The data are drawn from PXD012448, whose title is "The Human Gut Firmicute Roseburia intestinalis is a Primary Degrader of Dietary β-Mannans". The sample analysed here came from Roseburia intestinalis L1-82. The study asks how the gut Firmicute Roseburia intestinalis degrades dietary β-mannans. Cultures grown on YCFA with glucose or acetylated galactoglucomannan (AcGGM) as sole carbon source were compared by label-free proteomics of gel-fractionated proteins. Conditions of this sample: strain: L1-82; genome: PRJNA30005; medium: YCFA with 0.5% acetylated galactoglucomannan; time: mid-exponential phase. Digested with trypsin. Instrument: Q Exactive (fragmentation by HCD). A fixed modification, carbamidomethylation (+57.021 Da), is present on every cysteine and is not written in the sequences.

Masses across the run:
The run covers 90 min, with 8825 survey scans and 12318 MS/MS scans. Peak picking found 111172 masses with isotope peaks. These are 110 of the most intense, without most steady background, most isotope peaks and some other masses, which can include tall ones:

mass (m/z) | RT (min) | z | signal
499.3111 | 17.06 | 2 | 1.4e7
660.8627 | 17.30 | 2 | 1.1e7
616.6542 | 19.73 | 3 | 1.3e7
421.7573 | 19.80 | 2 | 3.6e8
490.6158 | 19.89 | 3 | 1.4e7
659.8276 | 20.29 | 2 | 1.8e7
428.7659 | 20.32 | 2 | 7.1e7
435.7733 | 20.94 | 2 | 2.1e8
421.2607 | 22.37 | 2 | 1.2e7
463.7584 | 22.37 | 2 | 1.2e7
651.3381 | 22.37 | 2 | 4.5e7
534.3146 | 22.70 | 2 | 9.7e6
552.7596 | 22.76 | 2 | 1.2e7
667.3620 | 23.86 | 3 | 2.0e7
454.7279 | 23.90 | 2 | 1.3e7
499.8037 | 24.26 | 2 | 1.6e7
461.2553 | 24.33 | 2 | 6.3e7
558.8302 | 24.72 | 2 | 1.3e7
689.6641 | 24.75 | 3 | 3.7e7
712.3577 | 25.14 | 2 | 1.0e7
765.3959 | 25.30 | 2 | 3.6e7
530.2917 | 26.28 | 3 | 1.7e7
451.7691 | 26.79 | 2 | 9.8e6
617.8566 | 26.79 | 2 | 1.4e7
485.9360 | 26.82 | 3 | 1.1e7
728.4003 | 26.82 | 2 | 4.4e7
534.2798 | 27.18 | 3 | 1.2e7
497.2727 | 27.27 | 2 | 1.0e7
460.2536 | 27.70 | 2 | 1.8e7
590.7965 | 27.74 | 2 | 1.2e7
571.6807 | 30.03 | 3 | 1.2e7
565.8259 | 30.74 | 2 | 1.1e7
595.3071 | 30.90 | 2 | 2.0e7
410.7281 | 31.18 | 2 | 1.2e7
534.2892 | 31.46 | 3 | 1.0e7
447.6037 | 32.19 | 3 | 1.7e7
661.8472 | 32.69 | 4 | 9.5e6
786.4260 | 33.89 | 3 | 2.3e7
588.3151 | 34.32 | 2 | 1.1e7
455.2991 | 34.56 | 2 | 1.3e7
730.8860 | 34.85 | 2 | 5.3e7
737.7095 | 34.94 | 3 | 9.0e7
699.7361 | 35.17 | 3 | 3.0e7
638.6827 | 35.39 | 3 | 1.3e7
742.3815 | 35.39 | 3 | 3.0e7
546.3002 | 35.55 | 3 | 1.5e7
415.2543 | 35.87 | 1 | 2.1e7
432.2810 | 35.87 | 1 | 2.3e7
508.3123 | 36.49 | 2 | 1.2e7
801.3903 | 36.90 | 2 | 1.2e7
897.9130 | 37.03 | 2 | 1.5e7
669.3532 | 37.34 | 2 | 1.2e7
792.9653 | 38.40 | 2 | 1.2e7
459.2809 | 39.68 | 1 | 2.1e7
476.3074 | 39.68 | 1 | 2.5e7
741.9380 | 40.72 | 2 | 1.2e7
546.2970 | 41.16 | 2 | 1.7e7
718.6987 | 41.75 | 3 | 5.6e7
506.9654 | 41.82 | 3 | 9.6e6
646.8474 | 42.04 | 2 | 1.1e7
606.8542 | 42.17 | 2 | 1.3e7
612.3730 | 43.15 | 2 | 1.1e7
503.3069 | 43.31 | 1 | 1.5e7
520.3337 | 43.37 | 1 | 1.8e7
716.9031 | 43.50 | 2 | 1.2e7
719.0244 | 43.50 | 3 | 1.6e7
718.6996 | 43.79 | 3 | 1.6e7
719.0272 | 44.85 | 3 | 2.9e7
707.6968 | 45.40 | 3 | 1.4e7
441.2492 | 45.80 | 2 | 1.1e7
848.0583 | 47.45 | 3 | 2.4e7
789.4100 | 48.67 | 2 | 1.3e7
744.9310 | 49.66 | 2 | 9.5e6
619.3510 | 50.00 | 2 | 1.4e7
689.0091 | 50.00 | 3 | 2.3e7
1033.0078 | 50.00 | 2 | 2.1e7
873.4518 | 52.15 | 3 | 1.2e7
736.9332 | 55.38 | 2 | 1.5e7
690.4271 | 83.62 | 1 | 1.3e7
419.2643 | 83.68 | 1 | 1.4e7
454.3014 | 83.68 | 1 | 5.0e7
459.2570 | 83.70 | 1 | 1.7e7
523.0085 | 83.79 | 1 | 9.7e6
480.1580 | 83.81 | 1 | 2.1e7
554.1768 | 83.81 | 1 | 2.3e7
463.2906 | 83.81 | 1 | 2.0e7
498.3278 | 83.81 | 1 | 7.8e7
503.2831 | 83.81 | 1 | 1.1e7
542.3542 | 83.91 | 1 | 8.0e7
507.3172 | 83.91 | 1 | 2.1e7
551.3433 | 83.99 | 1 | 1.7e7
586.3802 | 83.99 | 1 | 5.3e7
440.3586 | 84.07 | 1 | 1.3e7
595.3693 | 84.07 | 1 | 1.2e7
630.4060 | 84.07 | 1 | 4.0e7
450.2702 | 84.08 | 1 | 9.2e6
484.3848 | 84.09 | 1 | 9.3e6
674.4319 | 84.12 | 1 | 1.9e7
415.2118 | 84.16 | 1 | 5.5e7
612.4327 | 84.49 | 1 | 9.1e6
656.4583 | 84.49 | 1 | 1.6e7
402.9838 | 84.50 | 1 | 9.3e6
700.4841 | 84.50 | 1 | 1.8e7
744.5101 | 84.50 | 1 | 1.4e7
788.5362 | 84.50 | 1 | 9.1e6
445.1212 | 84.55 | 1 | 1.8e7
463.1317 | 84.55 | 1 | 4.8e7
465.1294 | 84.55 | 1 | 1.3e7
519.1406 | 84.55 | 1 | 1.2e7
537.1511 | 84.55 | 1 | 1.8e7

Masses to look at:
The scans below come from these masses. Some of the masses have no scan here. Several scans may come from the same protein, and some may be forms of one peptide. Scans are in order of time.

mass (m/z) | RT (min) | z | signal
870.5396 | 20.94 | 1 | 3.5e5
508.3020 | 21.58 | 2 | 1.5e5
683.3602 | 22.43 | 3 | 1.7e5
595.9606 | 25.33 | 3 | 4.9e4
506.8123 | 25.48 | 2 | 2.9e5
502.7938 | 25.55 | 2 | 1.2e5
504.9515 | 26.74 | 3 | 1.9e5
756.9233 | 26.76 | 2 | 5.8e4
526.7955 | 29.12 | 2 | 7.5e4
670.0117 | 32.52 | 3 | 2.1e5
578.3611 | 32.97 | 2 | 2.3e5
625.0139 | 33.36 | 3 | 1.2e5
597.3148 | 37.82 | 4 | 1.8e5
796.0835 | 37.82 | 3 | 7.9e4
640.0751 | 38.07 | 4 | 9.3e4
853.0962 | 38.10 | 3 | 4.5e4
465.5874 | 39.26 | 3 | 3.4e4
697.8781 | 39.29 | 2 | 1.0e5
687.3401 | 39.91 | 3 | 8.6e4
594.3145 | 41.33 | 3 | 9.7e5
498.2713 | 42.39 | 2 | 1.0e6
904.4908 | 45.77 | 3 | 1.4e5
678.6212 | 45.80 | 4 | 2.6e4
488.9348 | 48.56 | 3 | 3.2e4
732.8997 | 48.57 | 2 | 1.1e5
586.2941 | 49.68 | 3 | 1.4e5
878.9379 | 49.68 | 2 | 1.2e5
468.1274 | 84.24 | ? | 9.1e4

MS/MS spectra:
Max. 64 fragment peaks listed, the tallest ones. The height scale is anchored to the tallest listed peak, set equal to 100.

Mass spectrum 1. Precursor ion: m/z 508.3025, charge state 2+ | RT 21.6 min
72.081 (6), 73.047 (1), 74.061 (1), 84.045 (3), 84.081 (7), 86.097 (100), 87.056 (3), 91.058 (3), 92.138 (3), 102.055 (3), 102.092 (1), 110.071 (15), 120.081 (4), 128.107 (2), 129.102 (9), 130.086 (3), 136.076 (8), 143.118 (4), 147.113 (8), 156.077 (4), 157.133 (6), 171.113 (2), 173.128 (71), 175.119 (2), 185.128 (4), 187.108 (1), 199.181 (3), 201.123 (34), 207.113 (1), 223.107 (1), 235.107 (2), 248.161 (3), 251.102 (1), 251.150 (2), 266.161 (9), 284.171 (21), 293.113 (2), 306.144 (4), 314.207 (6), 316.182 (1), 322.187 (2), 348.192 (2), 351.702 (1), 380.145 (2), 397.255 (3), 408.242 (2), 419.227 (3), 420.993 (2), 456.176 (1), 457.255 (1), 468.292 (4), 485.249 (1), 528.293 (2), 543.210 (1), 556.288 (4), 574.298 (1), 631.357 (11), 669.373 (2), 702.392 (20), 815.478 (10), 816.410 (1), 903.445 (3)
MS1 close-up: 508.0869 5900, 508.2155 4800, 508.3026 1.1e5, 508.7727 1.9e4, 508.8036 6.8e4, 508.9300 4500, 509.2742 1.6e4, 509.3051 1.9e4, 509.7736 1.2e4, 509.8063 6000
Fragment assignments:
  147.113 y1 +K
  284.171 y2 +H
  397.255 y3 +I
  468.292 y4 +A
  631.357 y5 +Y
  316.182 y5^2
  702.392 y6 +A
  351.702 y6^2
  815.478 y7 +I
  408.242 y7^2
  201.123 b2 +SL
  314.207 b3 +I
  129.102 y1-H2O
  130.086 y1-NH3
  266.161 y2-H2O
  173.128 a2
  157.133 int IA-CO
  185.128 int IA
  207.113 int AY-CO
  235.107 int AY
  251.150 int IH
  306.144 int AYA
  322.187 int AIH
  348.192 int IAY
  419.227 int IAYA
  485.249 int YAIH
  84.081 immonium K-NH3
  86.097 immonium L/I
  110.071 immonium H
  136.076 immonium Y
Ranked matches:
#1 SLIAYAIHK - firm
Protein: Asparagine--tRNA ligase (asnS, C7G8Y0)

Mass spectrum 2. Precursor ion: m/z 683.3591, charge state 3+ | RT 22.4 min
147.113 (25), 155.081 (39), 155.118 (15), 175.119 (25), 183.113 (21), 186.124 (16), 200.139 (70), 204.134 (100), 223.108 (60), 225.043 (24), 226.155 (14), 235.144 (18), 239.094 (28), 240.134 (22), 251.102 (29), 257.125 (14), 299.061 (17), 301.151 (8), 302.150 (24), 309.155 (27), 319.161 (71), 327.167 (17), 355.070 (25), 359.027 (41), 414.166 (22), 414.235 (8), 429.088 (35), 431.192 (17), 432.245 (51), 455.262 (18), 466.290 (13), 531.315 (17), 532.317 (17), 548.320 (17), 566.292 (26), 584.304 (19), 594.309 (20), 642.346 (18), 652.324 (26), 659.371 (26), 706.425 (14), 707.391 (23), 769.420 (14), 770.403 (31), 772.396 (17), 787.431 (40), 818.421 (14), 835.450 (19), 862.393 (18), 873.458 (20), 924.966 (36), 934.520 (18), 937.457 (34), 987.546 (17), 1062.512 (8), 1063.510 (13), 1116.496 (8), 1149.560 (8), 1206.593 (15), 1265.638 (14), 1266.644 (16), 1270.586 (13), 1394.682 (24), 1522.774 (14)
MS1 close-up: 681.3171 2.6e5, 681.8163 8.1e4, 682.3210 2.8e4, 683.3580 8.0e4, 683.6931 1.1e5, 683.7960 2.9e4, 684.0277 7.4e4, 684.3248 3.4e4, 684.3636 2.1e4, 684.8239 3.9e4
Fragment assignments:
  147.113 y1 +K
  204.134 y2 +G
  319.161 y3 +D
  432.245 y4 +L
  531.315 y5 +V
  659.371 y6 +Q
  787.431 y7 +Q
  987.546 y9 +SI
  1265.638 y11 +YD
  1394.682 y12 +E
  1522.774 y13 +K
  924.966 y16^2 +PTQ
  200.139 b2 +AK
  186.124 y2-H2O
  301.151 y3-H2O
  414.235 y4-H2O
  642.346 y6-NH3
  769.420 y7-H2O
  770.403 y7-NH3
  183.113 b2-NH3
  309.155 int PTQ-H2O
  327.167 int PTQ
  455.262 int KPTQ
  584.304 int PTQKE
  1266.644 y11 isotope
Ranked matches:
#1 AKPTQKEYDSIQQVLDGK - firm
Protein: Cell Wall Hydrolase (sleB_2, C7GA10)

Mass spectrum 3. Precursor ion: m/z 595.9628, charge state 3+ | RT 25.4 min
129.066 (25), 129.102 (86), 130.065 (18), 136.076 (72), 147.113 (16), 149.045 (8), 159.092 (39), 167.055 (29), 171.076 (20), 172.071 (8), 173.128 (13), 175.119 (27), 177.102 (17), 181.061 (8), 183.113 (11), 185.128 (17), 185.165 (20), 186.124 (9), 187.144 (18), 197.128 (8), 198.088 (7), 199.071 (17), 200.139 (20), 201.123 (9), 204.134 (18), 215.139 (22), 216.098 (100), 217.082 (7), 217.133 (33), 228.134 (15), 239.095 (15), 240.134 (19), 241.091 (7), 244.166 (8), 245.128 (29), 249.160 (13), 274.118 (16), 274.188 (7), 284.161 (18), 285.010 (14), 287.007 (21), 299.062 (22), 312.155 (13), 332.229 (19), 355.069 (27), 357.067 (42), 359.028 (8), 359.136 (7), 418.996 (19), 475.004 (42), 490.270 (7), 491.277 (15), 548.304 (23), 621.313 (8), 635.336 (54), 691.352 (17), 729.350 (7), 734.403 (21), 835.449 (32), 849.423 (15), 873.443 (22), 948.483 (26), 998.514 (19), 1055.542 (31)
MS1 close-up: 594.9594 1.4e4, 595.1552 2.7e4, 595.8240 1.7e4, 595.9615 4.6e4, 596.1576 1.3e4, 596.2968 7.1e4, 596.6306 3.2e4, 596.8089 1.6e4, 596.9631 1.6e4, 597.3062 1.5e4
Fragment assignments:
  147.113 y1 +K
  204.134 y2 +G
  332.229 y3 +K
  548.304 y5 +SE
  635.336 y6 +S
  734.403 y7 +V
  835.449 y8 +T
  998.514 y9 +Y
  1055.542 y10 +G
  621.313 y11^2 +W
  729.350 y13^2 +TD
  216.098 b2 +TN
  129.102 y1-H2O
  186.124 y2-H2O
  198.088 b2-H2O
  199.071 b2-NH3
  312.155 b3-NH3
  359.136 int DWG
  136.076 immonium Y
  159.092 immonium W
Ranked matches:
#1 TNLTDWGYTVSSEKGK - firm
Protein: Murein transglycosylase (RIL182_01426, C7GGX7)

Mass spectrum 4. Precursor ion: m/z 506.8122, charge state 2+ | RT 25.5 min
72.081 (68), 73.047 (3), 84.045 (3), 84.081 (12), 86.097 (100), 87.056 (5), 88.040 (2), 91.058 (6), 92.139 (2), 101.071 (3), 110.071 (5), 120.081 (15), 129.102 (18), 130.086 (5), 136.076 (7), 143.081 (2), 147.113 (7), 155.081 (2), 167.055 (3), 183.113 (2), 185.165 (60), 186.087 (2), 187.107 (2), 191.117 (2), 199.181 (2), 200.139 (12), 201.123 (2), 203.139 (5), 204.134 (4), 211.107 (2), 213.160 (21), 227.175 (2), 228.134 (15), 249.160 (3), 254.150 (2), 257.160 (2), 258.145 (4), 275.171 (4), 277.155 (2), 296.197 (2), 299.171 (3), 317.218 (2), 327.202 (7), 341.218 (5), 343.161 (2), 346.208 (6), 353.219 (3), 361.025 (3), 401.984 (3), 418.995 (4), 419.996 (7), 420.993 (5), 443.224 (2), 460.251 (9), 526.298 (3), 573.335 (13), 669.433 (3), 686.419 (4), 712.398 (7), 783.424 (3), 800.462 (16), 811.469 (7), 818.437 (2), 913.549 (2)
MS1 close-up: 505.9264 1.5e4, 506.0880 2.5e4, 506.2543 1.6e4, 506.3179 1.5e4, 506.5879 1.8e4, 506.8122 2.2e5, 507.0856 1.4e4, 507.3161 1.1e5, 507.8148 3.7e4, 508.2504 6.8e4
Fragment assignments:
  147.113 y1 +K
  275.171 y2 +Q
  346.208 y3 +A
  460.251 y4 +N
  573.335 y5 +L
  686.419 y6 +I
  800.462 y7 +N
  913.549 y8 +L
  213.160 b2 +VL
  327.202 b3 +N
  129.102 y1-H2O
  130.086 y1-NH3
  257.160 y2-H2O
  258.145 y2-NH3
  443.224 y4-NH3
  185.165 a2
  186.087 int NA
  199.181 int IL-CO
  200.139 int LN-CO
  227.175 int IL
  228.134 int LN
  299.171 int LNA
  341.218 int LNI
  72.081 immonium V
  84.045 immonium Q-NH3
  84.081 immonium K-NH3
  86.097 immonium L/I
  87.056 immonium N
  101.071 immonium Q
Ranked matches:
#1 VLNILNAQK - firm
Protein: Autolytic lysozyme (lyc, C7G8M6)

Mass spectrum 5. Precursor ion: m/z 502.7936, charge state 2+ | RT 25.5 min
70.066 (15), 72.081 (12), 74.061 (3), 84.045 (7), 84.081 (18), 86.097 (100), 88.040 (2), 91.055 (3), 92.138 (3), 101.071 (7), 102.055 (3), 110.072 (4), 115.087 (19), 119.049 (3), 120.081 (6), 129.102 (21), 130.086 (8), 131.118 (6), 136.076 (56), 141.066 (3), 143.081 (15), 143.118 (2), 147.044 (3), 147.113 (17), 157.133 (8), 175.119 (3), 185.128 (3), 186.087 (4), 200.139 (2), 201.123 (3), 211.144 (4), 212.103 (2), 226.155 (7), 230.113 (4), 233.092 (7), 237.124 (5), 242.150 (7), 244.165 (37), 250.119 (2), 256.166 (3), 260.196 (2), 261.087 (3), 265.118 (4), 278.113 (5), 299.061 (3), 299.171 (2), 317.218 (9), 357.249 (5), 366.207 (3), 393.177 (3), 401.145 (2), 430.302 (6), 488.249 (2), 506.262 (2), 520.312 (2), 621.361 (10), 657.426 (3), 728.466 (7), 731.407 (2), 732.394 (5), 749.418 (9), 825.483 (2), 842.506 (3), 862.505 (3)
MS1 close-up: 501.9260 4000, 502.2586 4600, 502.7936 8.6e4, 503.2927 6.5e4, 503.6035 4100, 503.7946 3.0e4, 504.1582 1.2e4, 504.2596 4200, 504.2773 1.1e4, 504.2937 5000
Fragment assignments: no assignments
Ranked matches: no peptide assigned

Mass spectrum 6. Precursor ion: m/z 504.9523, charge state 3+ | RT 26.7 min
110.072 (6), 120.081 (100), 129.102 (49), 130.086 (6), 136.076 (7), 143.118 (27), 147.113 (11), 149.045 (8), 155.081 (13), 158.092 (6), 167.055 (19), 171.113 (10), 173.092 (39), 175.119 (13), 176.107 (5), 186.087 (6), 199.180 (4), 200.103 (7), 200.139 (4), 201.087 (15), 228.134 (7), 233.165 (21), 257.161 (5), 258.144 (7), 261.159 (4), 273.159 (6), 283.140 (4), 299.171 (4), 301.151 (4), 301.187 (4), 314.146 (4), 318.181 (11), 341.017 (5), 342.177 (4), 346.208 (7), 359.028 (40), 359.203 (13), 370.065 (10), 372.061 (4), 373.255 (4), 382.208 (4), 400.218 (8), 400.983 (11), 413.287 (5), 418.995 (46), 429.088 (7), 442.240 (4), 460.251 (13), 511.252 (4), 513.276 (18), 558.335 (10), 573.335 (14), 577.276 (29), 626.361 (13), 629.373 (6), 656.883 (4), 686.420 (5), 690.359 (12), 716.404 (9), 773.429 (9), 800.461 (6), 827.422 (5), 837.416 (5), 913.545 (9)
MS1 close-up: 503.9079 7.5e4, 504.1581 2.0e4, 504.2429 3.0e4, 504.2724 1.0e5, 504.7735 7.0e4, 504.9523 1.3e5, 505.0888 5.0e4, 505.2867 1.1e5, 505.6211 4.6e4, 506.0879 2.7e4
Against scan 4, the neutral mass is about 500.23 Da heavier. Recurring here: that scan's y1, y3, y4, y5, y6, y7 and y8. Moved by the same mass: that scan's b3 to 827.422 (b8 here).
Fragment assignments:
  147.113 y1 +K
  346.208 y3 +AQ
  460.251 y4 +N
  573.335 y5 +L
  686.420 y6 +I
  800.461 y7 +N
  913.545 y8 +L
  656.883 y12^2
  201.087 b2 +AE
  827.422 b8
  129.102 y1-H2O
  130.086 y1-NH3
  257.161 y2-H2O
  258.144 y2-NH3
  442.240 y4-H2O
  173.092 a2
Ranked matches:
#1 AEGDKVLNILNAQK - firm
Protein: Autolytic lysozyme (lyc, C7G8M6)
Probably co-isolated: GLFIAM[+15.9949]PSR (2+, m/z 504.27): b2 171.113, y1 175.119, b3 318.181, y3 359.203, y5 577.276, y6 690.359

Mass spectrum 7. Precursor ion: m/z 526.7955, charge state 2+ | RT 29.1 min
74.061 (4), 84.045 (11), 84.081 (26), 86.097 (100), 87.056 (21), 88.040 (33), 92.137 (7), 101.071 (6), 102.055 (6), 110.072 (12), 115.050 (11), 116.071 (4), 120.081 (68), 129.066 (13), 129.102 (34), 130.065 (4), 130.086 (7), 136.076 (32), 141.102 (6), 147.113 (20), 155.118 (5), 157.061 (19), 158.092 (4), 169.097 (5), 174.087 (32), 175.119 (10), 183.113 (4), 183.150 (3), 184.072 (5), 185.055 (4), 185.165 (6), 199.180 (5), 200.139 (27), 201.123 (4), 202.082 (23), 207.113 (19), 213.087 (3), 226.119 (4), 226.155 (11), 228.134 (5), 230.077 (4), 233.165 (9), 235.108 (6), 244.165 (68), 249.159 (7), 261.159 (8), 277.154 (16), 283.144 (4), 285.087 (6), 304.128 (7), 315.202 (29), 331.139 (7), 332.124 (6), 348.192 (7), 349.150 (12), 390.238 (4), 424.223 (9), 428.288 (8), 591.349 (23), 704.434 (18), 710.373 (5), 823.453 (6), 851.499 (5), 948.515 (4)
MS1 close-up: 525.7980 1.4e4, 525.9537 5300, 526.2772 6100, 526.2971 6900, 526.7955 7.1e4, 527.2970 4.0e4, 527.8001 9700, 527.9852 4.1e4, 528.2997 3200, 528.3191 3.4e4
Fragment assignments:
  147.113 y1 +K
  244.165 y2 +P
  315.202 y3 +A
  428.288 y4 +I
  591.349 y5 +Y
  704.434 y6 +I
  851.499 y7 +F
  202.082 b2 +NS
  349.150 b3 +F
  129.102 y1-H2O
  130.086 y1-NH3
  226.155 y2-H2O
  184.072 b2-H2O
  185.055 b2-NH3
  331.139 b3-H2O
  332.124 b3-NH3
  87.056 a1
  174.087 a2
  141.102 int AP-CO
  169.097 int AP
  207.113 int SF-CO
  233.165 int FI-CO
  235.108 int SF
  249.159 int IY-CO
  261.159 int FI
  277.154 int IY
  348.192 int SFI
  390.238 int IYI
  424.223 int FIY
  84.081 immonium K-NH3
  86.097 immonium L/I
  120.081 immonium F
  136.076 immonium Y
Ranked matches:
#1 NSFIYIAPK - firm
Protein: Murein transglycosylase (RIL182_01426, C7GGX7)

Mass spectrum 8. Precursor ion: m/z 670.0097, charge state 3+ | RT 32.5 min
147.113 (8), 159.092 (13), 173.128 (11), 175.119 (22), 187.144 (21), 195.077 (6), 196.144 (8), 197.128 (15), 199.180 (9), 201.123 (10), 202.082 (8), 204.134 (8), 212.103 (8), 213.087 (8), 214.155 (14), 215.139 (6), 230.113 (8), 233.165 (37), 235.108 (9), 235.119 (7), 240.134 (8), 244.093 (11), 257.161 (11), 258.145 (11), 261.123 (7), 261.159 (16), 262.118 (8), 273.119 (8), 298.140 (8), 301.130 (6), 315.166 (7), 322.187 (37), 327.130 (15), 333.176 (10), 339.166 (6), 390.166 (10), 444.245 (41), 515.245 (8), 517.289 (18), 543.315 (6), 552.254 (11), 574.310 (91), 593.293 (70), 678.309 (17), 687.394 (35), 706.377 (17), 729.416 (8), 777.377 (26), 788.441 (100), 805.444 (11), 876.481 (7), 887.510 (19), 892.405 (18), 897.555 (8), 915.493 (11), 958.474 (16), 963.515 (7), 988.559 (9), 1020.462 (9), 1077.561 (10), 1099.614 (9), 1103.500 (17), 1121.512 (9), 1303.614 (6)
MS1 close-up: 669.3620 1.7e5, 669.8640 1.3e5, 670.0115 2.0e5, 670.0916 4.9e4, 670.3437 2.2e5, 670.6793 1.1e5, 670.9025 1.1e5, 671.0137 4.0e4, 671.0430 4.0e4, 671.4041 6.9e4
Fragment assignments:
  175.119 y1 +R
  517.289 y4 +GWV
  574.310 y5 +G
  687.394 y6 +I
  788.441 y7 +T
  887.510 y8 +V
  988.559 y9 +T
  257.161 b2 +KQ
  515.245 b4 +EE
  678.309 b5 +Y
  777.377 b6 +V
  892.405 b7 +D
  1020.462 b8 +Q
  1121.512 b9 +T
  240.134 b2-NH3
  1103.500 b9-H2O
  552.254 b9-H2O^2
  1303.614 b11-H2O
  173.128 int TV-CO
  187.144 int TI-CO
  197.128 int TI-H2O
  201.123 int TV
  212.103 int QT-H2O
  215.139 int TI
  230.113 int QT
  244.093 int DQ
  301.130 int GGW
  159.092 immonium W
Ranked matches:
#1 KQEEYVDQTVTIGGWVR - firm
Protein: Asparagine--tRNA ligase (asnS, C7G8Y0)
Probably co-isolated: IFNSAVIPYEGK (2+, m/z 669.36): y1 147.113, y2 204.134, b2 261.159, y3 333.176, y5 593.293, y6 706.377, y7 805.444, y8 876.481, y9 963.515, y10 1077.561

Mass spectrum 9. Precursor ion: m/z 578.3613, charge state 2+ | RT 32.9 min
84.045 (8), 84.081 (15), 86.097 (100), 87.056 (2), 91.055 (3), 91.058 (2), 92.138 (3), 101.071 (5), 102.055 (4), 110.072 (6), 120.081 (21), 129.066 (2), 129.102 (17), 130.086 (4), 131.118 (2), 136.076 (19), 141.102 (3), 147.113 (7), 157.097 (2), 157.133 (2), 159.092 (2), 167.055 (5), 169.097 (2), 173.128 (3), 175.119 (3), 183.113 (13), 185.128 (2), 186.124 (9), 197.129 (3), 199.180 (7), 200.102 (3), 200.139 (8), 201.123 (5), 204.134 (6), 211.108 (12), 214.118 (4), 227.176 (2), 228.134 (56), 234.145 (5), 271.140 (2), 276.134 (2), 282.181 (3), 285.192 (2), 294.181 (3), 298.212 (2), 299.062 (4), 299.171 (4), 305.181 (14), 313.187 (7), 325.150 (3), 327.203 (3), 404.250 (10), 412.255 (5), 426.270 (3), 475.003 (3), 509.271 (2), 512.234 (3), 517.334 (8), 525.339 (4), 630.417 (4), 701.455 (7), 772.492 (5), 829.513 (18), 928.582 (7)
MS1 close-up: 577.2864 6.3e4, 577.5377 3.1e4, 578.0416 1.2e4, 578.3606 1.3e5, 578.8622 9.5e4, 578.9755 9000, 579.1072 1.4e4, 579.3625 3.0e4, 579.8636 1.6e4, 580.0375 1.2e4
Fragment assignments:
  147.113 y1 +K
  204.134 y2 +G
  305.181 y3 +T
  404.250 y4 +V
  517.334 y5 +I
  630.417 y6 +I
  701.455 y7 +A
  772.492 y8 +A
  829.513 y9 +G
  928.582 y10 +V
  228.134 b2 +LN
  327.203 b3 +V
  129.102 y1-H2O
  130.086 y1-NH3
  186.124 y2-H2O
  211.108 b2-NH3
  509.271 b6-NH3
  200.139 a2
  101.071 int GA-CO
  129.066 int GA
  157.097 int VG
  157.133 int AI-CO
  173.128 int VT-CO
  183.113 int VT-H2O
  185.128 int AI
  199.180 int II-CO
  200.102 int GAA
  201.123 int VT
  214.118 int NV
  227.176 int II
  271.140 int NVG
  298.212 int AII
  299.171 int VGAA
  313.187 int GAAI
  84.081 immonium K-NH3
  86.097 immonium L/I
  87.056 immonium N
Ranked matches:
#1 LNVGAAIIVTGK - firm
Protein: Asparagine--tRNA ligase (asnS, C7G8Y0)

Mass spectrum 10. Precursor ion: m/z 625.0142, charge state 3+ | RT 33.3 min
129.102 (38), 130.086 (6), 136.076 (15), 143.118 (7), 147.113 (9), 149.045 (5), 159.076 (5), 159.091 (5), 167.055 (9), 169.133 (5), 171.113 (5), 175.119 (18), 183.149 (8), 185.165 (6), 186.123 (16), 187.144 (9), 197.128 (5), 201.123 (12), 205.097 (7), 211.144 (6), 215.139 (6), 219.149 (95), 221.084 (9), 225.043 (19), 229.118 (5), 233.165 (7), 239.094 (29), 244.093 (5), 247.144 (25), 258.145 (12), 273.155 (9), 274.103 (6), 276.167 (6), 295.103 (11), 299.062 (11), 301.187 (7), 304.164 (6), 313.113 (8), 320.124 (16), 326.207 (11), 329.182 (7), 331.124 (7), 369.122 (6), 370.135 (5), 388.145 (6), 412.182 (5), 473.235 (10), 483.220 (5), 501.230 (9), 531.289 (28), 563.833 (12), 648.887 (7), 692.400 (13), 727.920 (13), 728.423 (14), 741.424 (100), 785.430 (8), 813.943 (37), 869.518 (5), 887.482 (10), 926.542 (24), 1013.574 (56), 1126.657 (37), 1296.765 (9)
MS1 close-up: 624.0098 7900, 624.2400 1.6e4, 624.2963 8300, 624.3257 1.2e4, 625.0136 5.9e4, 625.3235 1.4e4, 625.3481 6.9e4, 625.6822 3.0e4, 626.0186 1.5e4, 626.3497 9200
Fragment assignments:
  175.119 y1 +R
  276.167 y2 +T
  531.289 y5 +PSA
  741.424 y7 +PL
  869.518 y8 +K
  926.542 y9 +G
  1013.574 y10 +S
  1126.657 y11 +L
  563.833 y11^2
  1296.765 y13 +GI
  648.887 y13^2
  692.400 y14^2 +S
  727.920 y15^2 +A
  785.430 y16^2 +D
  813.943 y17^2 +G
  887.482 y18^2 +F
  247.144 b2 +VF
  304.164 b3 +G
  219.149 a2
  143.118 int GI-CO
  159.076 int AS
  171.113 int GI
  183.149 int PL-CO
  186.123 int GK
  201.123 int LS
  205.097 int FG
  211.144 int PL
  244.093 int GDA
  258.145 int SGI
  273.155 int SGK
  274.103 int DAS
  320.124 int FGD
  329.182 int ASGI
  331.124 int GDAS
  728.423 y15^2 isotope
Ranked matches:
#1 VFGDASGILSGKPLPSATR - firm
Protein: Autolytic lysozyme (lyc, C7G8M6)

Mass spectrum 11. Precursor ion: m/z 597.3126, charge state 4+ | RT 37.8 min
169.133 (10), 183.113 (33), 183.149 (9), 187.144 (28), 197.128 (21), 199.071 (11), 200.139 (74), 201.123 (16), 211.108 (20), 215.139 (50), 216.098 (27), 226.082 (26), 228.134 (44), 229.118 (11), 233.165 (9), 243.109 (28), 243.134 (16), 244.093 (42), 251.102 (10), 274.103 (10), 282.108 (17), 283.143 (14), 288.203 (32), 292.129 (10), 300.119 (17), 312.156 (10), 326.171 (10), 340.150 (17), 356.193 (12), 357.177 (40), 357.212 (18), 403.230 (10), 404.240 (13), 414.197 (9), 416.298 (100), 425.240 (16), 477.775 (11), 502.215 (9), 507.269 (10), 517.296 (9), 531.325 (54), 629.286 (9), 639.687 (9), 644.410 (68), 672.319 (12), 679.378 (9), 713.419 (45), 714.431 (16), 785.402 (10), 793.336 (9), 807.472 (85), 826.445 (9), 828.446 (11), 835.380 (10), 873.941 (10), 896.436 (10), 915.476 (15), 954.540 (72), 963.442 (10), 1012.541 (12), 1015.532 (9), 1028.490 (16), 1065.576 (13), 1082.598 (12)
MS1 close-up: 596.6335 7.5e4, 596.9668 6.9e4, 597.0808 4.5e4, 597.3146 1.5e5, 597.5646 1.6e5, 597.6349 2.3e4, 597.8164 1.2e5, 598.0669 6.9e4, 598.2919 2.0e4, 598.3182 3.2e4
Fragment assignments:
  416.298 y3 +LRK
  531.325 y4 +D
  644.410 y5 +L
  807.472 y6 +Y
  404.240 y6^2
  954.540 y7 +F
  477.775 y7^2
  1082.598 y8 +Q
  873.941 y13^2
  1015.532 y16^2 +LGL
  228.134 b2 +IN
  357.177 b3 +E
  1065.576 y8-NH3
  211.108 b2-NH3
  340.150 b3-NH3
  200.139 a2
  201.123 int LD-CO
  215.139 int EL-CO
  216.098 int NE-CO
  226.082 int NE-H2O
  229.118 int LD
  243.134 int EL
  244.093 int NE
  292.129 int YQ
  414.197 int NELG
  502.215 int KEED
Ranked matches:
#1 INELGLKEEDYQFYLDLRK - firm
Protein: Asparagine--tRNA ligase (asnS, C7G8Y0)

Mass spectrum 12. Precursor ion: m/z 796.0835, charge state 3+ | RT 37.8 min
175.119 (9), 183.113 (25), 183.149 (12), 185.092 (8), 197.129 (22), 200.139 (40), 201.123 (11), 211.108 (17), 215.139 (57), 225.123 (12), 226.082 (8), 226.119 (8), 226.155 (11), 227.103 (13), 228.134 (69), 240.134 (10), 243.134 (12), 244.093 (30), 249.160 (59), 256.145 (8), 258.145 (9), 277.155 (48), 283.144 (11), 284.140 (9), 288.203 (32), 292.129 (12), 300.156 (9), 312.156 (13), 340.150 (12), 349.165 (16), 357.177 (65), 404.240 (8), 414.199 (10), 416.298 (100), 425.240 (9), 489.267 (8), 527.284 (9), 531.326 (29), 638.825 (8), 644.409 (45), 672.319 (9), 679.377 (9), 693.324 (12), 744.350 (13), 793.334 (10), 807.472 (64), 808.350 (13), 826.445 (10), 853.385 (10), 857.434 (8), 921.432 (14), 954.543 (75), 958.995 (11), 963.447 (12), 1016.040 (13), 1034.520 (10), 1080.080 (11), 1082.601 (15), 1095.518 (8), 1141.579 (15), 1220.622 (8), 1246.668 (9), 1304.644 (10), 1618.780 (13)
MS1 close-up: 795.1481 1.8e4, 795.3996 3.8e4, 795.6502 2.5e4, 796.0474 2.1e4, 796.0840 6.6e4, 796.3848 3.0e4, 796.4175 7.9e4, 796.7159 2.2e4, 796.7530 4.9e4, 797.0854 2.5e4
The same neutral mass as scan 11, in a different charge state and at about the same time. Shared peaks include scan 11's b3, y3, y4, y5, y6, y6^2, y7 and y8.
Fragment assignments:
  416.298 y3 +LRK
  531.326 y4 +D
  644.409 y5 +L
  807.472 y6 +Y
  404.240 y6^2
  954.543 y7 +F
  1082.601 y8 +Q
  1618.780 y12
  958.995 y15^2 +GLK
  228.134 b2 +IN
  357.177 b3 +E
  527.284 b5 +LG
  1141.579 b10
  1304.644 b11 +Y
  211.108 b2-NH3
  340.150 b3-NH3
  200.139 a2
  215.139 int EL-CO
  225.123 int EL-H2O
  226.082 int NE-H2O
  240.134 int KE-H2O
  243.134 int EL
  244.093 int NE
  249.160 int YL-CO
  258.145 int KE
  277.155 int YL
  292.129 int YQ
  300.156 int ELG
  414.199 int NELG
Ranked matches:
#1 INELGLKEEDYQFYLDLRK - firm
Protein: Asparagine--tRNA ligase (asnS, C7G8Y0)

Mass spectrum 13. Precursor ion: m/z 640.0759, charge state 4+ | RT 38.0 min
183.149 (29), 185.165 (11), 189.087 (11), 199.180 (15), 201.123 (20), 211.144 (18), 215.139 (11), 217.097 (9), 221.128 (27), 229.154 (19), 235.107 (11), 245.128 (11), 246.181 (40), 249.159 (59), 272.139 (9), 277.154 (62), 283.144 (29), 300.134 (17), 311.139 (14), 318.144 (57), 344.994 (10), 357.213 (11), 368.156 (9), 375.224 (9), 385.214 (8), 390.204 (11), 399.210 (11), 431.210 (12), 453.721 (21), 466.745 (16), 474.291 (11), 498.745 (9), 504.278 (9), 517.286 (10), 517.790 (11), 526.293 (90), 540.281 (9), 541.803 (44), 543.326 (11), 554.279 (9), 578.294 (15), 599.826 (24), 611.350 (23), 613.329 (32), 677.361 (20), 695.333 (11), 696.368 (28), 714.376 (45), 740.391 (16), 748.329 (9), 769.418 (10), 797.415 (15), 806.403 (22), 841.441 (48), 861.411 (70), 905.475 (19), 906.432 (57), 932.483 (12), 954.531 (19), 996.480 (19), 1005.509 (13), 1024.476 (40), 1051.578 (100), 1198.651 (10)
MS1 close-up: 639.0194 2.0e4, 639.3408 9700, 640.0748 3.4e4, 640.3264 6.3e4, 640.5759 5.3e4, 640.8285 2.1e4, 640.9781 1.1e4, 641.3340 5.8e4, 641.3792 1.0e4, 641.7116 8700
Fragment assignments:
  246.181 y2 +VK
  375.224 y3 +E
  474.291 y4 +V
  611.350 y5 +H
  740.391 y6 +E
  841.441 y7 +T
  954.531 y8 +L
  1051.578 y9 +P
  526.293 y9^2
  1198.651 y10 +F
  599.826 y10^2
  613.329 b5
  714.376 b6 +T
  861.411 b7 +M[+15.9949]
  431.210 b7^2
  1024.476 b8 +Y
  695.333 b17^3
  229.154 y2-NH3
  357.213 y3-H2O
  517.286 y9-H2O^2
  696.368 b6-H2O
  797.415 b7-CH4SO
  199.180 a2
  996.480 a8
  183.149 int PL-CO
  189.087 int ST
  211.144 int PL
  215.139 int LT
  217.097 int FS-H2O
  235.107 int FS
  245.128 int FP
  283.144 int YF-CO
  311.139 int YF
  368.156 int TEH
  578.294 int PLTEH
  677.361 int PLTEHV
  517.790 y9-H2O^2 isotope
Ranked matches:
#1 ILRDDTM[+15.9949]YFSTFPLTEHVEVK - firm
Protein: Cell Wall Hydrolase (sleB_2, C7GA10)

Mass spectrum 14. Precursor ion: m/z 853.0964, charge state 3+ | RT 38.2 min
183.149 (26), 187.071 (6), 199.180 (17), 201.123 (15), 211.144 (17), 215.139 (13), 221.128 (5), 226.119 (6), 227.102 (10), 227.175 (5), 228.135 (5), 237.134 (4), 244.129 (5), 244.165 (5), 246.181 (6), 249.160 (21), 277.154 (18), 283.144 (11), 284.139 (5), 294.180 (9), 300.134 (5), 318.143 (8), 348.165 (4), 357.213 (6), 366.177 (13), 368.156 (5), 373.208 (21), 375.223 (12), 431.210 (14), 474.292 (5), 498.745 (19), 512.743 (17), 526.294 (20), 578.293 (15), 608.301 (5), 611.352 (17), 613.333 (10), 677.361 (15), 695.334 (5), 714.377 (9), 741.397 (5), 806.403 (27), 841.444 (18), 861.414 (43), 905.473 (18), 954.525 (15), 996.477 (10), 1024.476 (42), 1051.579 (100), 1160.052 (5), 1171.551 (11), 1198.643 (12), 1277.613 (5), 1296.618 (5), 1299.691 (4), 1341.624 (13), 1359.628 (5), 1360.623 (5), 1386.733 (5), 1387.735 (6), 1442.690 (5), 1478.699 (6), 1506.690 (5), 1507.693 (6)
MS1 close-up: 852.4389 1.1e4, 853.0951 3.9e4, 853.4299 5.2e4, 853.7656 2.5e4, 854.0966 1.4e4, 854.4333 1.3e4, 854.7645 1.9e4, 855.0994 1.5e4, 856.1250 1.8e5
Same neutral mass as scan 13, at another charge and at about the same time. The peaks in common include that scan's y3, y4, y5, y7, y8, y9, y9^2 and y10.
Fragment assignments:
  246.181 y2 +VK
  375.223 y3 +E
  474.292 y4 +V
  611.352 y5 +H
  841.444 y7 +TE
  954.525 y8 +L
  1051.579 y9 +P
  526.294 y9^2
  1198.643 y10 +F
  1299.691 y11 +T
  1386.733 y12 +S
  227.175 b2 +IL
  613.333 b5 +RDD
  714.377 b6 +T
  861.414 b7 +M[+15.9949]
  431.210 b7^2
  1024.476 b8 +Y
  512.743 b8^2
  1171.551 b9 +F
  1359.628 b11 +ST
  1506.690 b12 +F
  357.213 y3-H2O
  1341.624 b11-H2O
  1442.690 b12-CH4SO
  199.180 a2
  996.477 a8
  1478.699 a12
  183.149 int PL-CO
  211.144 int PL
  215.139 int LT
  237.134 int HV
  348.165 int EHV-H2O
  366.177 int EHV
  368.156 int TEH
  578.293 int PLTEH
  677.361 int PLTEHV
  1360.623 b11 isotope
  1387.735 y12 isotope
  1507.693 b12 isotope
Ranked matches:
#1 ILRDDTM[+15.9949]YFSTFPLTEHVEVK - firm
Protein: Cell Wall Hydrolase (sleB_2, C7GA10)

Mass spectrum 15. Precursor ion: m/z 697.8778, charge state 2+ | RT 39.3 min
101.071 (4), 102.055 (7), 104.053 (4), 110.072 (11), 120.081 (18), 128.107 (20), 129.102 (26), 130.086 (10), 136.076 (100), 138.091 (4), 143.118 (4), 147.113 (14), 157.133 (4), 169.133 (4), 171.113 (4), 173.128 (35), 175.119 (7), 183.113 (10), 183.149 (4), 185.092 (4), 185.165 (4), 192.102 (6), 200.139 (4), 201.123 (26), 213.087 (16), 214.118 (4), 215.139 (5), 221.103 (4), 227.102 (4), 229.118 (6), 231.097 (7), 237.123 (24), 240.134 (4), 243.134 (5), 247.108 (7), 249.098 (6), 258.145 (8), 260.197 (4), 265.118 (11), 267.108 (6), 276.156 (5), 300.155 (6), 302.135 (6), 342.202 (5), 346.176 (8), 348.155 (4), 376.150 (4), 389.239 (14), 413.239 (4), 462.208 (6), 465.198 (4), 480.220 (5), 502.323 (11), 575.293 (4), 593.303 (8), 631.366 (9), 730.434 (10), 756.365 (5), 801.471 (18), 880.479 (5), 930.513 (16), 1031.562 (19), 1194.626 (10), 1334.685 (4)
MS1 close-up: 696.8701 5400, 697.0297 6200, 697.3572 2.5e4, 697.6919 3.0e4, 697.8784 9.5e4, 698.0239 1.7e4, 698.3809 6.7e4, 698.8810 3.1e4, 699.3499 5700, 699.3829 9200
Fragment assignments:
  147.113 y1 +K
  276.156 y2 +E
  389.239 y3 +L
  502.323 y4 +I
  631.366 y5 +E
  730.434 y6 +V
  801.471 y7 +A
  930.513 y8 +E
  1031.562 y9 +T
  1194.626 y10 +Y
  201.123 b2 +VT
  129.102 y1-H2O
  130.086 y1-NH3
  258.145 y2-H2O
  183.113 b2-H2O
  346.176 b3-H2O
  173.128 a2
  143.118 int AV-CO
  171.113 int AV
  213.087 int TE-H2O
  215.139 int EI-CO
  229.118 int VE
  231.097 int TE
  237.123 int TY-CO
  243.134 int EI
  247.108 int TY-H2O
  265.118 int TY
  300.155 int EAV
  302.135 int TEA
  342.202 int VEI
  413.239 int AVEI
  465.198 int YTEA
  102.055 immonium E
  136.076 immonium Y
Ranked matches:
#1 VTYTEAVEILEK - firm
Protein: Asparagine--tRNA ligase (asnS, C7G8Y0)

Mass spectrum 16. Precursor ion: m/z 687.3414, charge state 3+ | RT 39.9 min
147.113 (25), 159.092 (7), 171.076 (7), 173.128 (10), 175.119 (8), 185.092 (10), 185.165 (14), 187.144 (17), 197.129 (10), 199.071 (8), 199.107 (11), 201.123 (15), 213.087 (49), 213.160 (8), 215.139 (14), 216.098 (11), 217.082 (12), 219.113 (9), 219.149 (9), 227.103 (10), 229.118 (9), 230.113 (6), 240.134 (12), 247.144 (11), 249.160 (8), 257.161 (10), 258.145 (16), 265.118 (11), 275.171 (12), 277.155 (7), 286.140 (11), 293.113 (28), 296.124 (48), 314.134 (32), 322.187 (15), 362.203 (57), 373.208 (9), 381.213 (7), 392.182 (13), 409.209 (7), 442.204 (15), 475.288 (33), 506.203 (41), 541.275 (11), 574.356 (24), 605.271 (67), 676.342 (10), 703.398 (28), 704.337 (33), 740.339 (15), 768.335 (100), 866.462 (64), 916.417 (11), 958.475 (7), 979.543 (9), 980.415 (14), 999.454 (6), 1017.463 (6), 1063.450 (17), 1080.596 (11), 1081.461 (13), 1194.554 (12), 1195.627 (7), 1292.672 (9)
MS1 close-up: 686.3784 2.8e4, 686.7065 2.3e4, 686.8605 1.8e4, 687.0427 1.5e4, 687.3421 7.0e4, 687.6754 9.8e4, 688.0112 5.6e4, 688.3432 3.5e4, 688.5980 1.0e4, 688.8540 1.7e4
Fragment assignments:
  147.113 y1 +K
  275.171 y2 +Q
  362.203 y3 +S
  475.288 y4 +L
  574.356 y5 +V
  703.398 y6 +E
  866.462 y7 +Y
  979.543 y8 +L
  1080.596 y9 +T
  1195.627 y10 +D
  1292.672 y11 +P
  506.203 b4
  605.271 b5 +V
  768.335 b6 +Y
  980.415 b8 +PD
  1081.461 b9 +T
  1194.554 b10 +L
  257.161 y2-H2O
  258.145 y2-NH3
  442.204 b4-CH4SO
  541.275 b5-CH4SO
  704.337 b6-CH4SO
  916.417 b8-CH4SO
  1017.463 b9-CH4SO
  1063.450 b9-H2O
  740.339 a6
  173.128 int LS-CO
  185.092 int PD-CO
  185.165 int VL-CO
  187.144 int TL-CO
  197.129 int TL-H2O
  199.071 int DT-H2O
  201.123 int LS
  213.087 int PD
  213.160 int VL
  215.139 int TL
  216.098 int SQ
  217.082 int DT
  229.118 int EV
  249.160 int LY-CO
  265.118 int YE-CO
  277.155 int LY
  293.113 int YE
  296.124 int PDT-H2O
  314.134 int PDT
  392.182 int YEV
Ranked matches:
#1 M[+15.9949]RSDVYPDTLYEVLSQK - firm
Protein: Cell Wall Hydrolase (sleB_2, C7GA10)

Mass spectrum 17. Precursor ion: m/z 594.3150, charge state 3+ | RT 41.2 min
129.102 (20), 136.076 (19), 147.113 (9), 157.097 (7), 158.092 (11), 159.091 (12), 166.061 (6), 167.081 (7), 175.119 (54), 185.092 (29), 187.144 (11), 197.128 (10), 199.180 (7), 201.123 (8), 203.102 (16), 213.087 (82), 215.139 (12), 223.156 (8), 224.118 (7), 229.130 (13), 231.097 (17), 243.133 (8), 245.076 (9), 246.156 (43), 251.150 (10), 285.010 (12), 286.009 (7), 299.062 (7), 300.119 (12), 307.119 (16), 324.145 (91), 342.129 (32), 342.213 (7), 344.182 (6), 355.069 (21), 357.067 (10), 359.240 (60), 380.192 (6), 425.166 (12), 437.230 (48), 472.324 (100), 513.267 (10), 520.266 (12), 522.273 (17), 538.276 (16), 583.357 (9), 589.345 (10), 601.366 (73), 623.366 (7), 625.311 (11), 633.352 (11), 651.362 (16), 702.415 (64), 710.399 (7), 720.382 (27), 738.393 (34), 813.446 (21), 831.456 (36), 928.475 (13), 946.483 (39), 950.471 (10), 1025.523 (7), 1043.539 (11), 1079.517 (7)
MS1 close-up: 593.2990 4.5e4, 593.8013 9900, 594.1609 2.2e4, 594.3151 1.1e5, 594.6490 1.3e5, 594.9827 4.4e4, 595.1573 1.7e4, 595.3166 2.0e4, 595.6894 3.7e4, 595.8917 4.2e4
Fragment assignments:
  175.119 y1 +R
  246.156 y2 +A
  359.240 y3 +L
  472.324 y4 +L
  601.366 y5 +E
  702.415 y6 +T
  831.456 y7 +E
  946.483 y8 +D
  1043.539 y9 +P
  522.273 y9^2
  324.145 b2 +WH
  437.230 b3 +I
  538.276 b4 +T
  651.362 b5 +L
  738.393 b6 +S
  950.471 b8 +PD
  1079.517 b9 +E
  158.092 y1-NH3
  229.130 y2-NH3
  342.213 y3-NH3
  583.357 y5-H2O
  813.446 y7-H2O
  928.475 y8-H2O
  1025.523 y9-H2O
  513.267 y9-H2O^2
  520.266 b4-H2O
  633.352 b5-H2O
  720.382 b6-H2O
  623.366 a5
  710.399 a6
  157.097 int SP-CO
  167.081 int SP-H2O
  185.092 int SP
  187.144 int IT-CO
  197.128 int IT-H2O
  201.123 int LS
  203.102 int ET-CO
  213.087 int PD
  215.139 int IT
  223.156 int HI-CO
  231.097 int ET
  243.133 int EL
  245.076 int DE
  251.150 int HI
  300.119 int SPD
  342.129 int PDE
  344.182 int TEL
  159.091 immonium W
Ranked matches:
#1 WHITLSPDETELLAR - firm
Protein: Cell Wall Hydrolase (sleB_2, C7GA10)

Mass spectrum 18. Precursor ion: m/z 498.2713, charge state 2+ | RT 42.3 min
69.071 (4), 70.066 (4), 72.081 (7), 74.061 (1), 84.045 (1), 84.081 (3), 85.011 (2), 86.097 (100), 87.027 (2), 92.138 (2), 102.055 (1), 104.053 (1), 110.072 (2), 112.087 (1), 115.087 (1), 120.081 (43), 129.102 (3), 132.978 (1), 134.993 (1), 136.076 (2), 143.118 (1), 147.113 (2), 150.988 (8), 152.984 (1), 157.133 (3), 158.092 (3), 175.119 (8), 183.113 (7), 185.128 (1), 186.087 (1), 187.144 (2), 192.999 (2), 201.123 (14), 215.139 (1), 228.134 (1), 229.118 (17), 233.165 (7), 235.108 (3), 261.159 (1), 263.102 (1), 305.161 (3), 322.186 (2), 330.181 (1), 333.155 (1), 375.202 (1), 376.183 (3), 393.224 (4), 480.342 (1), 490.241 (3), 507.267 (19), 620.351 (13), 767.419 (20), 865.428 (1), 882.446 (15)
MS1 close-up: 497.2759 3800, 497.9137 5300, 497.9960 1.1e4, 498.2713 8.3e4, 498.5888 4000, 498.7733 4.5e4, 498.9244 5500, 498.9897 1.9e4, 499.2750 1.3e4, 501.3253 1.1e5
Fragment assignments:
  175.119 y1 +R
  322.186 y2 +F
  393.224 y3 +A
  507.267 y4 +N
  620.351 y5 +I
  767.419 y6 +F
  882.446 y7 +D
  229.118 b2 +ID
  376.183 b3 +F
  158.092 y1-NH3
  305.161 y2-NH3
  490.241 y4-NH3
  865.428 y7-NH3
  201.123 a2
  186.087 int NA
  228.134 int IN
  233.165 int FI-CO
  235.108 int DF-CO
  261.159 int FI
  263.102 int DF
  333.155 int NAF
  375.202 int FIN
  86.097 immonium L/I
  112.087 immonium R-NH3
  120.081 immonium F
Ranked matches:
#1 IDFINAFR - firm
Protein: Autolytic lysozyme (lyc, C7G8M6)

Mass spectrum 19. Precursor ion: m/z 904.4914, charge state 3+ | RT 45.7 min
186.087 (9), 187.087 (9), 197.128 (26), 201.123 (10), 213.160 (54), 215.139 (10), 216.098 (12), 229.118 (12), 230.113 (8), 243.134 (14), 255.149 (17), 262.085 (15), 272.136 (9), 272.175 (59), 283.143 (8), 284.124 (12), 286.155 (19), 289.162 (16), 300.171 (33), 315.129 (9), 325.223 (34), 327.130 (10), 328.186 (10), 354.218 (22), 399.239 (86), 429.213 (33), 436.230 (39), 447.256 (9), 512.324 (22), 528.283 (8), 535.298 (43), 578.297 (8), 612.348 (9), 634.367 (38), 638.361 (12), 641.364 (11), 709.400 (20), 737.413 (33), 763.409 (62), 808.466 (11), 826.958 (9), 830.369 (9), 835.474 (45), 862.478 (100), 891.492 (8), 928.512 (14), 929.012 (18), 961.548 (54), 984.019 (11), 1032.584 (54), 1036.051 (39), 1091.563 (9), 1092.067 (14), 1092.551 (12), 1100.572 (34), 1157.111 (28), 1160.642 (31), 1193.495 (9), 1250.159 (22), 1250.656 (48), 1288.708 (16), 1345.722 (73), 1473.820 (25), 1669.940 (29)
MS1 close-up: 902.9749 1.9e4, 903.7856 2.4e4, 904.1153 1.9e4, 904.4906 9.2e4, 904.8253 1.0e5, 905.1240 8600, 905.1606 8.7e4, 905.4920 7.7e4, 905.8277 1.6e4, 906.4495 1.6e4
Fragment assignments:
  289.162 y2 +NR
  436.230 y3 +F
  535.298 y4 +V
  634.367 y5 +V
  763.409 y6 +E
  862.478 y7 +V
  961.548 y8 +V
  1032.584 y9 +A
  1160.642 y10 +Q
  1288.708 y11 +Q
  1345.722 y12 +G
  1473.820 y13 +K
  737.413 y13^2
  1669.940 y15 +PV
  835.474 y15^2
  928.512 y17^2 +GE
  1036.051 y19^2 +SQ
  1100.572 y20^2 +E
  1157.111 y21^2 +L
  1250.159 y22^2 +W
  213.160 b2 +IV
  399.239 b3 +W
  512.324 b4 +L
  641.364 b5 +E
  272.136 y2-NH3
  826.958 y15-NH3^2
  984.019 y18-NH3^2
  1091.563 y20-H2O^2
  1092.067 y20-NH3^2
  186.087 int QG
  197.128 int PV
  201.123 int VE-CO
  215.139 int LE-CO
  216.098 int SQ
  229.118 int VE
  243.134 int LE
  272.175 int WL-CO
  284.124 int GEP
  286.155 int VW
  300.171 int WL
  315.129 int QGE
  325.223 int PVK
  328.186 int VVE
  429.213 int WLE
  528.283 int VWLE
  638.361 int PVKGQQ
  929.012 y17^2 isotope
  1250.656 y22^2 isotope
Ranked matches:
#1 IVWLESQGEPVKGQQAVVEVVFNR - firm
Protein: Cell Wall Hydrolase (sleB_2, C7GA10)

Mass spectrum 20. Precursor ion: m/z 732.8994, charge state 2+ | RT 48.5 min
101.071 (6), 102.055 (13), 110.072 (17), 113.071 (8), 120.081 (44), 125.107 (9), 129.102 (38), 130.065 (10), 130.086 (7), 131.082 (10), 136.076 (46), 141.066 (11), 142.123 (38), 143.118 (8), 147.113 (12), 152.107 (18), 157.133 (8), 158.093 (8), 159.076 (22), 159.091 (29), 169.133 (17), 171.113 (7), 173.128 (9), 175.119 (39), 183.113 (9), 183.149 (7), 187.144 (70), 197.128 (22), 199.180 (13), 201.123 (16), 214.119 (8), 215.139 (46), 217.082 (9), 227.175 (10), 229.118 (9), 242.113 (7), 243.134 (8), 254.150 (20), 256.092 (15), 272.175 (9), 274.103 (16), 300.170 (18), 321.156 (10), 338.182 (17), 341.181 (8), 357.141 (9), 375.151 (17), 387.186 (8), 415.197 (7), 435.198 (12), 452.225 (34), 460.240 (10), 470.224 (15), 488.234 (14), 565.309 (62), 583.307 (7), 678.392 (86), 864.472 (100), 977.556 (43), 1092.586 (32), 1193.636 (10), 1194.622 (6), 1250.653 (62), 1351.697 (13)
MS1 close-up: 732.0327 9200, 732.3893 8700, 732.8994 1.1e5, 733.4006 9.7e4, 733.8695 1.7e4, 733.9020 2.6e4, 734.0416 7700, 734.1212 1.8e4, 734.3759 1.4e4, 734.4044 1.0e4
Fragment assignments:
  175.119 y1 +R
  338.182 y2 +Y
  452.225 y3 +N
  565.309 y4 +I
  678.392 y5 +I
  864.472 y6 +W
  977.556 y7 +L
  1092.586 y8 +D
  1193.636 y9 +T
  1250.653 y10 +G
  1351.697 y11 +T
  215.139 b2 +LT
  488.234 b5 +GTD
  158.093 y1-NH3
  321.156 y2-NH3
  435.198 y3-NH3
  197.128 b2-H2O
  254.150 b3-H2O
  470.224 b5-H2O
  583.307 b6-H2O
  187.144 a2
  460.240 a5
  131.082 int TG-CO
  141.066 int TG-H2O
  159.076 int TG
  199.180 int II-CO
  201.123 int DL-CO
  217.082 int TD
  227.175 int II
  229.118 int DL
  256.092 int GTD-H2O
  272.175 int LW-CO
  274.103 int GTD
  300.170 int LW
  375.151 int TGTD
  387.186 int GTDL
  415.197 int DLW
  136.076 immonium Y
  159.091 immonium W
Ranked matches:
#1 LTGTDLWIINYR - firm
Protein: Autolytic lysozyme (lyc, C7G8M6)

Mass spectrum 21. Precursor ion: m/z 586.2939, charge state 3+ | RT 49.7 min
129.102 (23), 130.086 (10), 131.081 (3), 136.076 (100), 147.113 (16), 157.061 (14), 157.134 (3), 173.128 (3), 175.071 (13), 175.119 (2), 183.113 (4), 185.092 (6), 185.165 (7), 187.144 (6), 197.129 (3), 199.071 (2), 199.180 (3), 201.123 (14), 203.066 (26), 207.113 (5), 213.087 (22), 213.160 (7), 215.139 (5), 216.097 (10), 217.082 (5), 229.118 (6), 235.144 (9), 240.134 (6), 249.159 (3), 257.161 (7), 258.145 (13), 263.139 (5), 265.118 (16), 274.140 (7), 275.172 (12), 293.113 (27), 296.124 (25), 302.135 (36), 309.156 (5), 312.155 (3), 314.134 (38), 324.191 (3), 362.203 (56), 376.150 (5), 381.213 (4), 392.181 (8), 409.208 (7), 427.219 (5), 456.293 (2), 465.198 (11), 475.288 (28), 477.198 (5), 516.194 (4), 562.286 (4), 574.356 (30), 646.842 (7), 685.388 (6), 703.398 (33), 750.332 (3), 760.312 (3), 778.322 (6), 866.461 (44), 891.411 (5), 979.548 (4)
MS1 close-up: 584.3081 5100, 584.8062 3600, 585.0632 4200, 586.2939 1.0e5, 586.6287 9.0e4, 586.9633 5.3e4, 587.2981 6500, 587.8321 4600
Against scan 16, this peptide measures about 303.14 Da lighter. Shared peaks include scan 16's y1, y2, y3, y4, y5, y6, y7 and y8. Shifted by that mass: scan 16's b4 to 203.066 (b2 here), b5 to 302.135 (b3 here), b6 to 465.198 (b4 here), b9 to 778.322 (b7 here), b10 to 891.411 (b8 here).
Fragment assignments:
  147.113 y1 +K
  275.172 y2 +Q
  362.203 y3 +S
  475.288 y4 +L
  574.356 y5 +V
  703.398 y6 +E
  866.461 y7 +Y
  979.548 y8 +L
  646.842 y11^2 +PDT
  203.066 b2 +SD
  302.135 b3 +V
  465.198 b4 +Y
  778.322 b7 +PDT
  891.411 b8 +L
  129.102 y1-H2O
  130.086 y1-NH3
  257.161 y2-H2O
  258.145 y2-NH3
  685.388 y6-H2O
  760.312 b7-H2O
  175.071 a2
  274.140 a3
  750.332 a7
  173.128 int LS-CO
  183.113 int LS-H2O
  185.092 int PD-CO
  185.165 int VL-CO
  187.144 int TL-CO
  197.129 int TL-H2O
  199.071 int DT-H2O
  201.123 int LS
  213.087 int PD
  213.160 int VL
  215.139 int TL
  216.097 int SQ
  217.082 int DT
  229.118 int EV
  235.144 int VY-CO
  263.139 int VY
  265.118 int YE-CO
  293.113 int YE
  296.124 int PDT-H2O
  314.134 int PDT
  376.150 int YPD
  392.181 int YEV
  427.219 int PDTL
  477.198 int YPDT
  136.076 immonium Y
Ranked matches:
#1 SDVYPDTLYEVLSQK - firm
Protein: Cell Wall Hydrolase (sleB_2, C7GA10)

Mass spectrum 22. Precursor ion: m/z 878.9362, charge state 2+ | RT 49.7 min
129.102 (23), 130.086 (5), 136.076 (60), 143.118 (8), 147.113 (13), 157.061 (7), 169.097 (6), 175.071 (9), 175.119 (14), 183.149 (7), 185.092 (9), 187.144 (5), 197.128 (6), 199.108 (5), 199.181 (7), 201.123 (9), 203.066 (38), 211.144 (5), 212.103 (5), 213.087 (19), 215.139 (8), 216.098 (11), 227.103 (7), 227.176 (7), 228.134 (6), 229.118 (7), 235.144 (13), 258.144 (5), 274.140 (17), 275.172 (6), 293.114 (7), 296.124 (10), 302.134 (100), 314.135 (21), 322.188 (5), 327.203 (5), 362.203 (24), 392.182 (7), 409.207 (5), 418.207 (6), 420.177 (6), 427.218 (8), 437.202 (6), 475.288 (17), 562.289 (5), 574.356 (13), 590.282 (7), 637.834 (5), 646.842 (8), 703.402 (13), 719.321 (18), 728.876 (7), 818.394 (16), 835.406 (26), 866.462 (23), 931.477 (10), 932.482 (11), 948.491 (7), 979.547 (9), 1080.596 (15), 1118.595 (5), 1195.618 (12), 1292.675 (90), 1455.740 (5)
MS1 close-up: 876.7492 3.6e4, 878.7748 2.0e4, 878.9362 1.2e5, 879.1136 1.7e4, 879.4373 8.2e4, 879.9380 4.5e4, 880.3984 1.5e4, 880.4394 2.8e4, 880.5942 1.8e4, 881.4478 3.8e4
The same neutral mass as scan 21, in a different charge state and at about the same time. Shared peaks include that scan's y2, y3, y4, y5, y6, y7, y8 and y11^2.
Fragment assignments:
  147.113 y1 +K
  275.172 y2 +Q
  362.203 y3 +S
  475.288 y4 +L
  574.356 y5 +V
  703.402 y6 +E
  866.462 y7 +Y
  979.547 y8 +L
  1080.596 y9 +T
  1195.618 y10 +D
  1292.675 y11 +P
  646.842 y11^2
  1455.740 y12 +Y
  203.066 b2 +SD
  302.134 b3 +V
  129.102 y1-H2O
  130.086 y1-NH3
  258.144 y2-NH3
  637.834 y11-H2O^2
  175.071 a2
  274.140 a3
  185.092 int PD-CO
  187.144 int TL-CO
  197.128 int TL-H2O
  201.123 int LS
  213.087 int PD
  215.139 int TL
  216.098 int SQ
  229.118 int EV
  293.114 int YE
  296.124 int PDT-H2O
  314.135 int PDT
  392.182 int YEV
  427.218 int PDTL
  590.282 int PDTLY
  719.321 int PDTLYE
  136.076 immonium Y
Ranked matches:
#1 SDVYPDTLYEVLSQK - firm
Protein: Cell Wall Hydrolase (sleB_2, C7GA10)

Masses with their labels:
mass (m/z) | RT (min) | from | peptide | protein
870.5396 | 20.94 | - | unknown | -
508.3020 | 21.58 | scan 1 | SLIAYAIHK | asnS
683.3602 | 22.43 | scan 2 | AKPTQKEYDSIQQVLDGK | Cell Wall Hydrolase (C7GA10)
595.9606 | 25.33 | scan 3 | TNLTDWGYTVSSEKGK | Murein transglycosylase (C7GGX7)
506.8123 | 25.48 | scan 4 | VLNILNAQK | lyc
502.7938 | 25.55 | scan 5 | unknown | -
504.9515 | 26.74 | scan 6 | AEGDKVLNILNAQK | lyc
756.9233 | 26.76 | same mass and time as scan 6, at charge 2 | AEGDKVLNILNAQK | lyc
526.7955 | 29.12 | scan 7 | NSFIYIAPK | Murein transglycosylase (C7GGX7)
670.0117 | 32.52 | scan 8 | KQEEYVDQTVTIGGWVR | asnS
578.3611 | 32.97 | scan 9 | LNVGAAIIVTGK | asnS
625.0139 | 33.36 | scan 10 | VFGDASGILSGKPLPSATR | lyc
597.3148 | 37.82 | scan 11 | INELGLKEEDYQFYLDLRK | asnS
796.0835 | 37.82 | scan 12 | INELGLKEEDYQFYLDLRK | asnS
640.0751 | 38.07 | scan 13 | ILRDDTM[+15.9949]YFSTFPLTEHVEVK | Cell Wall Hydrolase (C7GA10)
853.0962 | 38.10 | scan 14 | ILRDDTM[+15.9949]YFSTFPLTEHVEVK | Cell Wall Hydrolase (C7GA10)
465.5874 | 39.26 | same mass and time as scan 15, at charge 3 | VTYTEAVEILEK | asnS
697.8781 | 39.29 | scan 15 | VTYTEAVEILEK | asnS
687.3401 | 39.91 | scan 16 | M[+15.9949]RSDVYPDTLYEVLSQK | Cell Wall Hydrolase (C7GA10)
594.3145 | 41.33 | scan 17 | WHITLSPDETELLAR | Cell Wall Hydrolase (C7GA10)
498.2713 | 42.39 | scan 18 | IDFINAFR | lyc
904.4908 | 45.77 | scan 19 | IVWLESQGEPVKGQQAVVEVVFNR | Cell Wall Hydrolase (C7GA10)
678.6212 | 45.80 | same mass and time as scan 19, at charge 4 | IVWLESQGEPVKGQQAVVEVVFNR | Cell Wall Hydrolase (C7GA10)
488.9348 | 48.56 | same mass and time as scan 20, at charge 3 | LTGTDLWIINYR | lyc
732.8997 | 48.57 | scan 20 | LTGTDLWIINYR | lyc
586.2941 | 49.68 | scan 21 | SDVYPDTLYEVLSQK | Cell Wall Hydrolase (C7GA10)
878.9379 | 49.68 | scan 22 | SDVYPDTLYEVLSQK | Cell Wall Hydrolase (C7GA10)
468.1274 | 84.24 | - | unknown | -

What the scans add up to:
- Scans 1, 8, 9, 11, 12 and 15: 5 peptides of Asparagine--tRNA ligase (asnS, C7G8Y0). These scans cover residues 12-28, 67-78, 139-147, 308-319 and 404-422 of its 463 residues.
- Scans 2, 13, 14, 16, 17, 19, 21 and 22: 6 peptides of Cell Wall Hydrolase (sleB_2, C7GA10). These scans cover residues 134-189, 203-220 and 223-243 of its 251 residues.
- Scans 3 and 7: 2 peptides of Murein transglycosylase (RIL182_01426, C7GGX7). These scans cover residues 83-98 and 105-113 of its 162 residues.
- Scans 4, 6, 10, 18 and 20: 5 peptides of Autolytic lysozyme (lyc, C7G8M6). These scans cover residues 439-457, 1265-1278, 1303-1310 and 1344-1355 of its 1396 residues.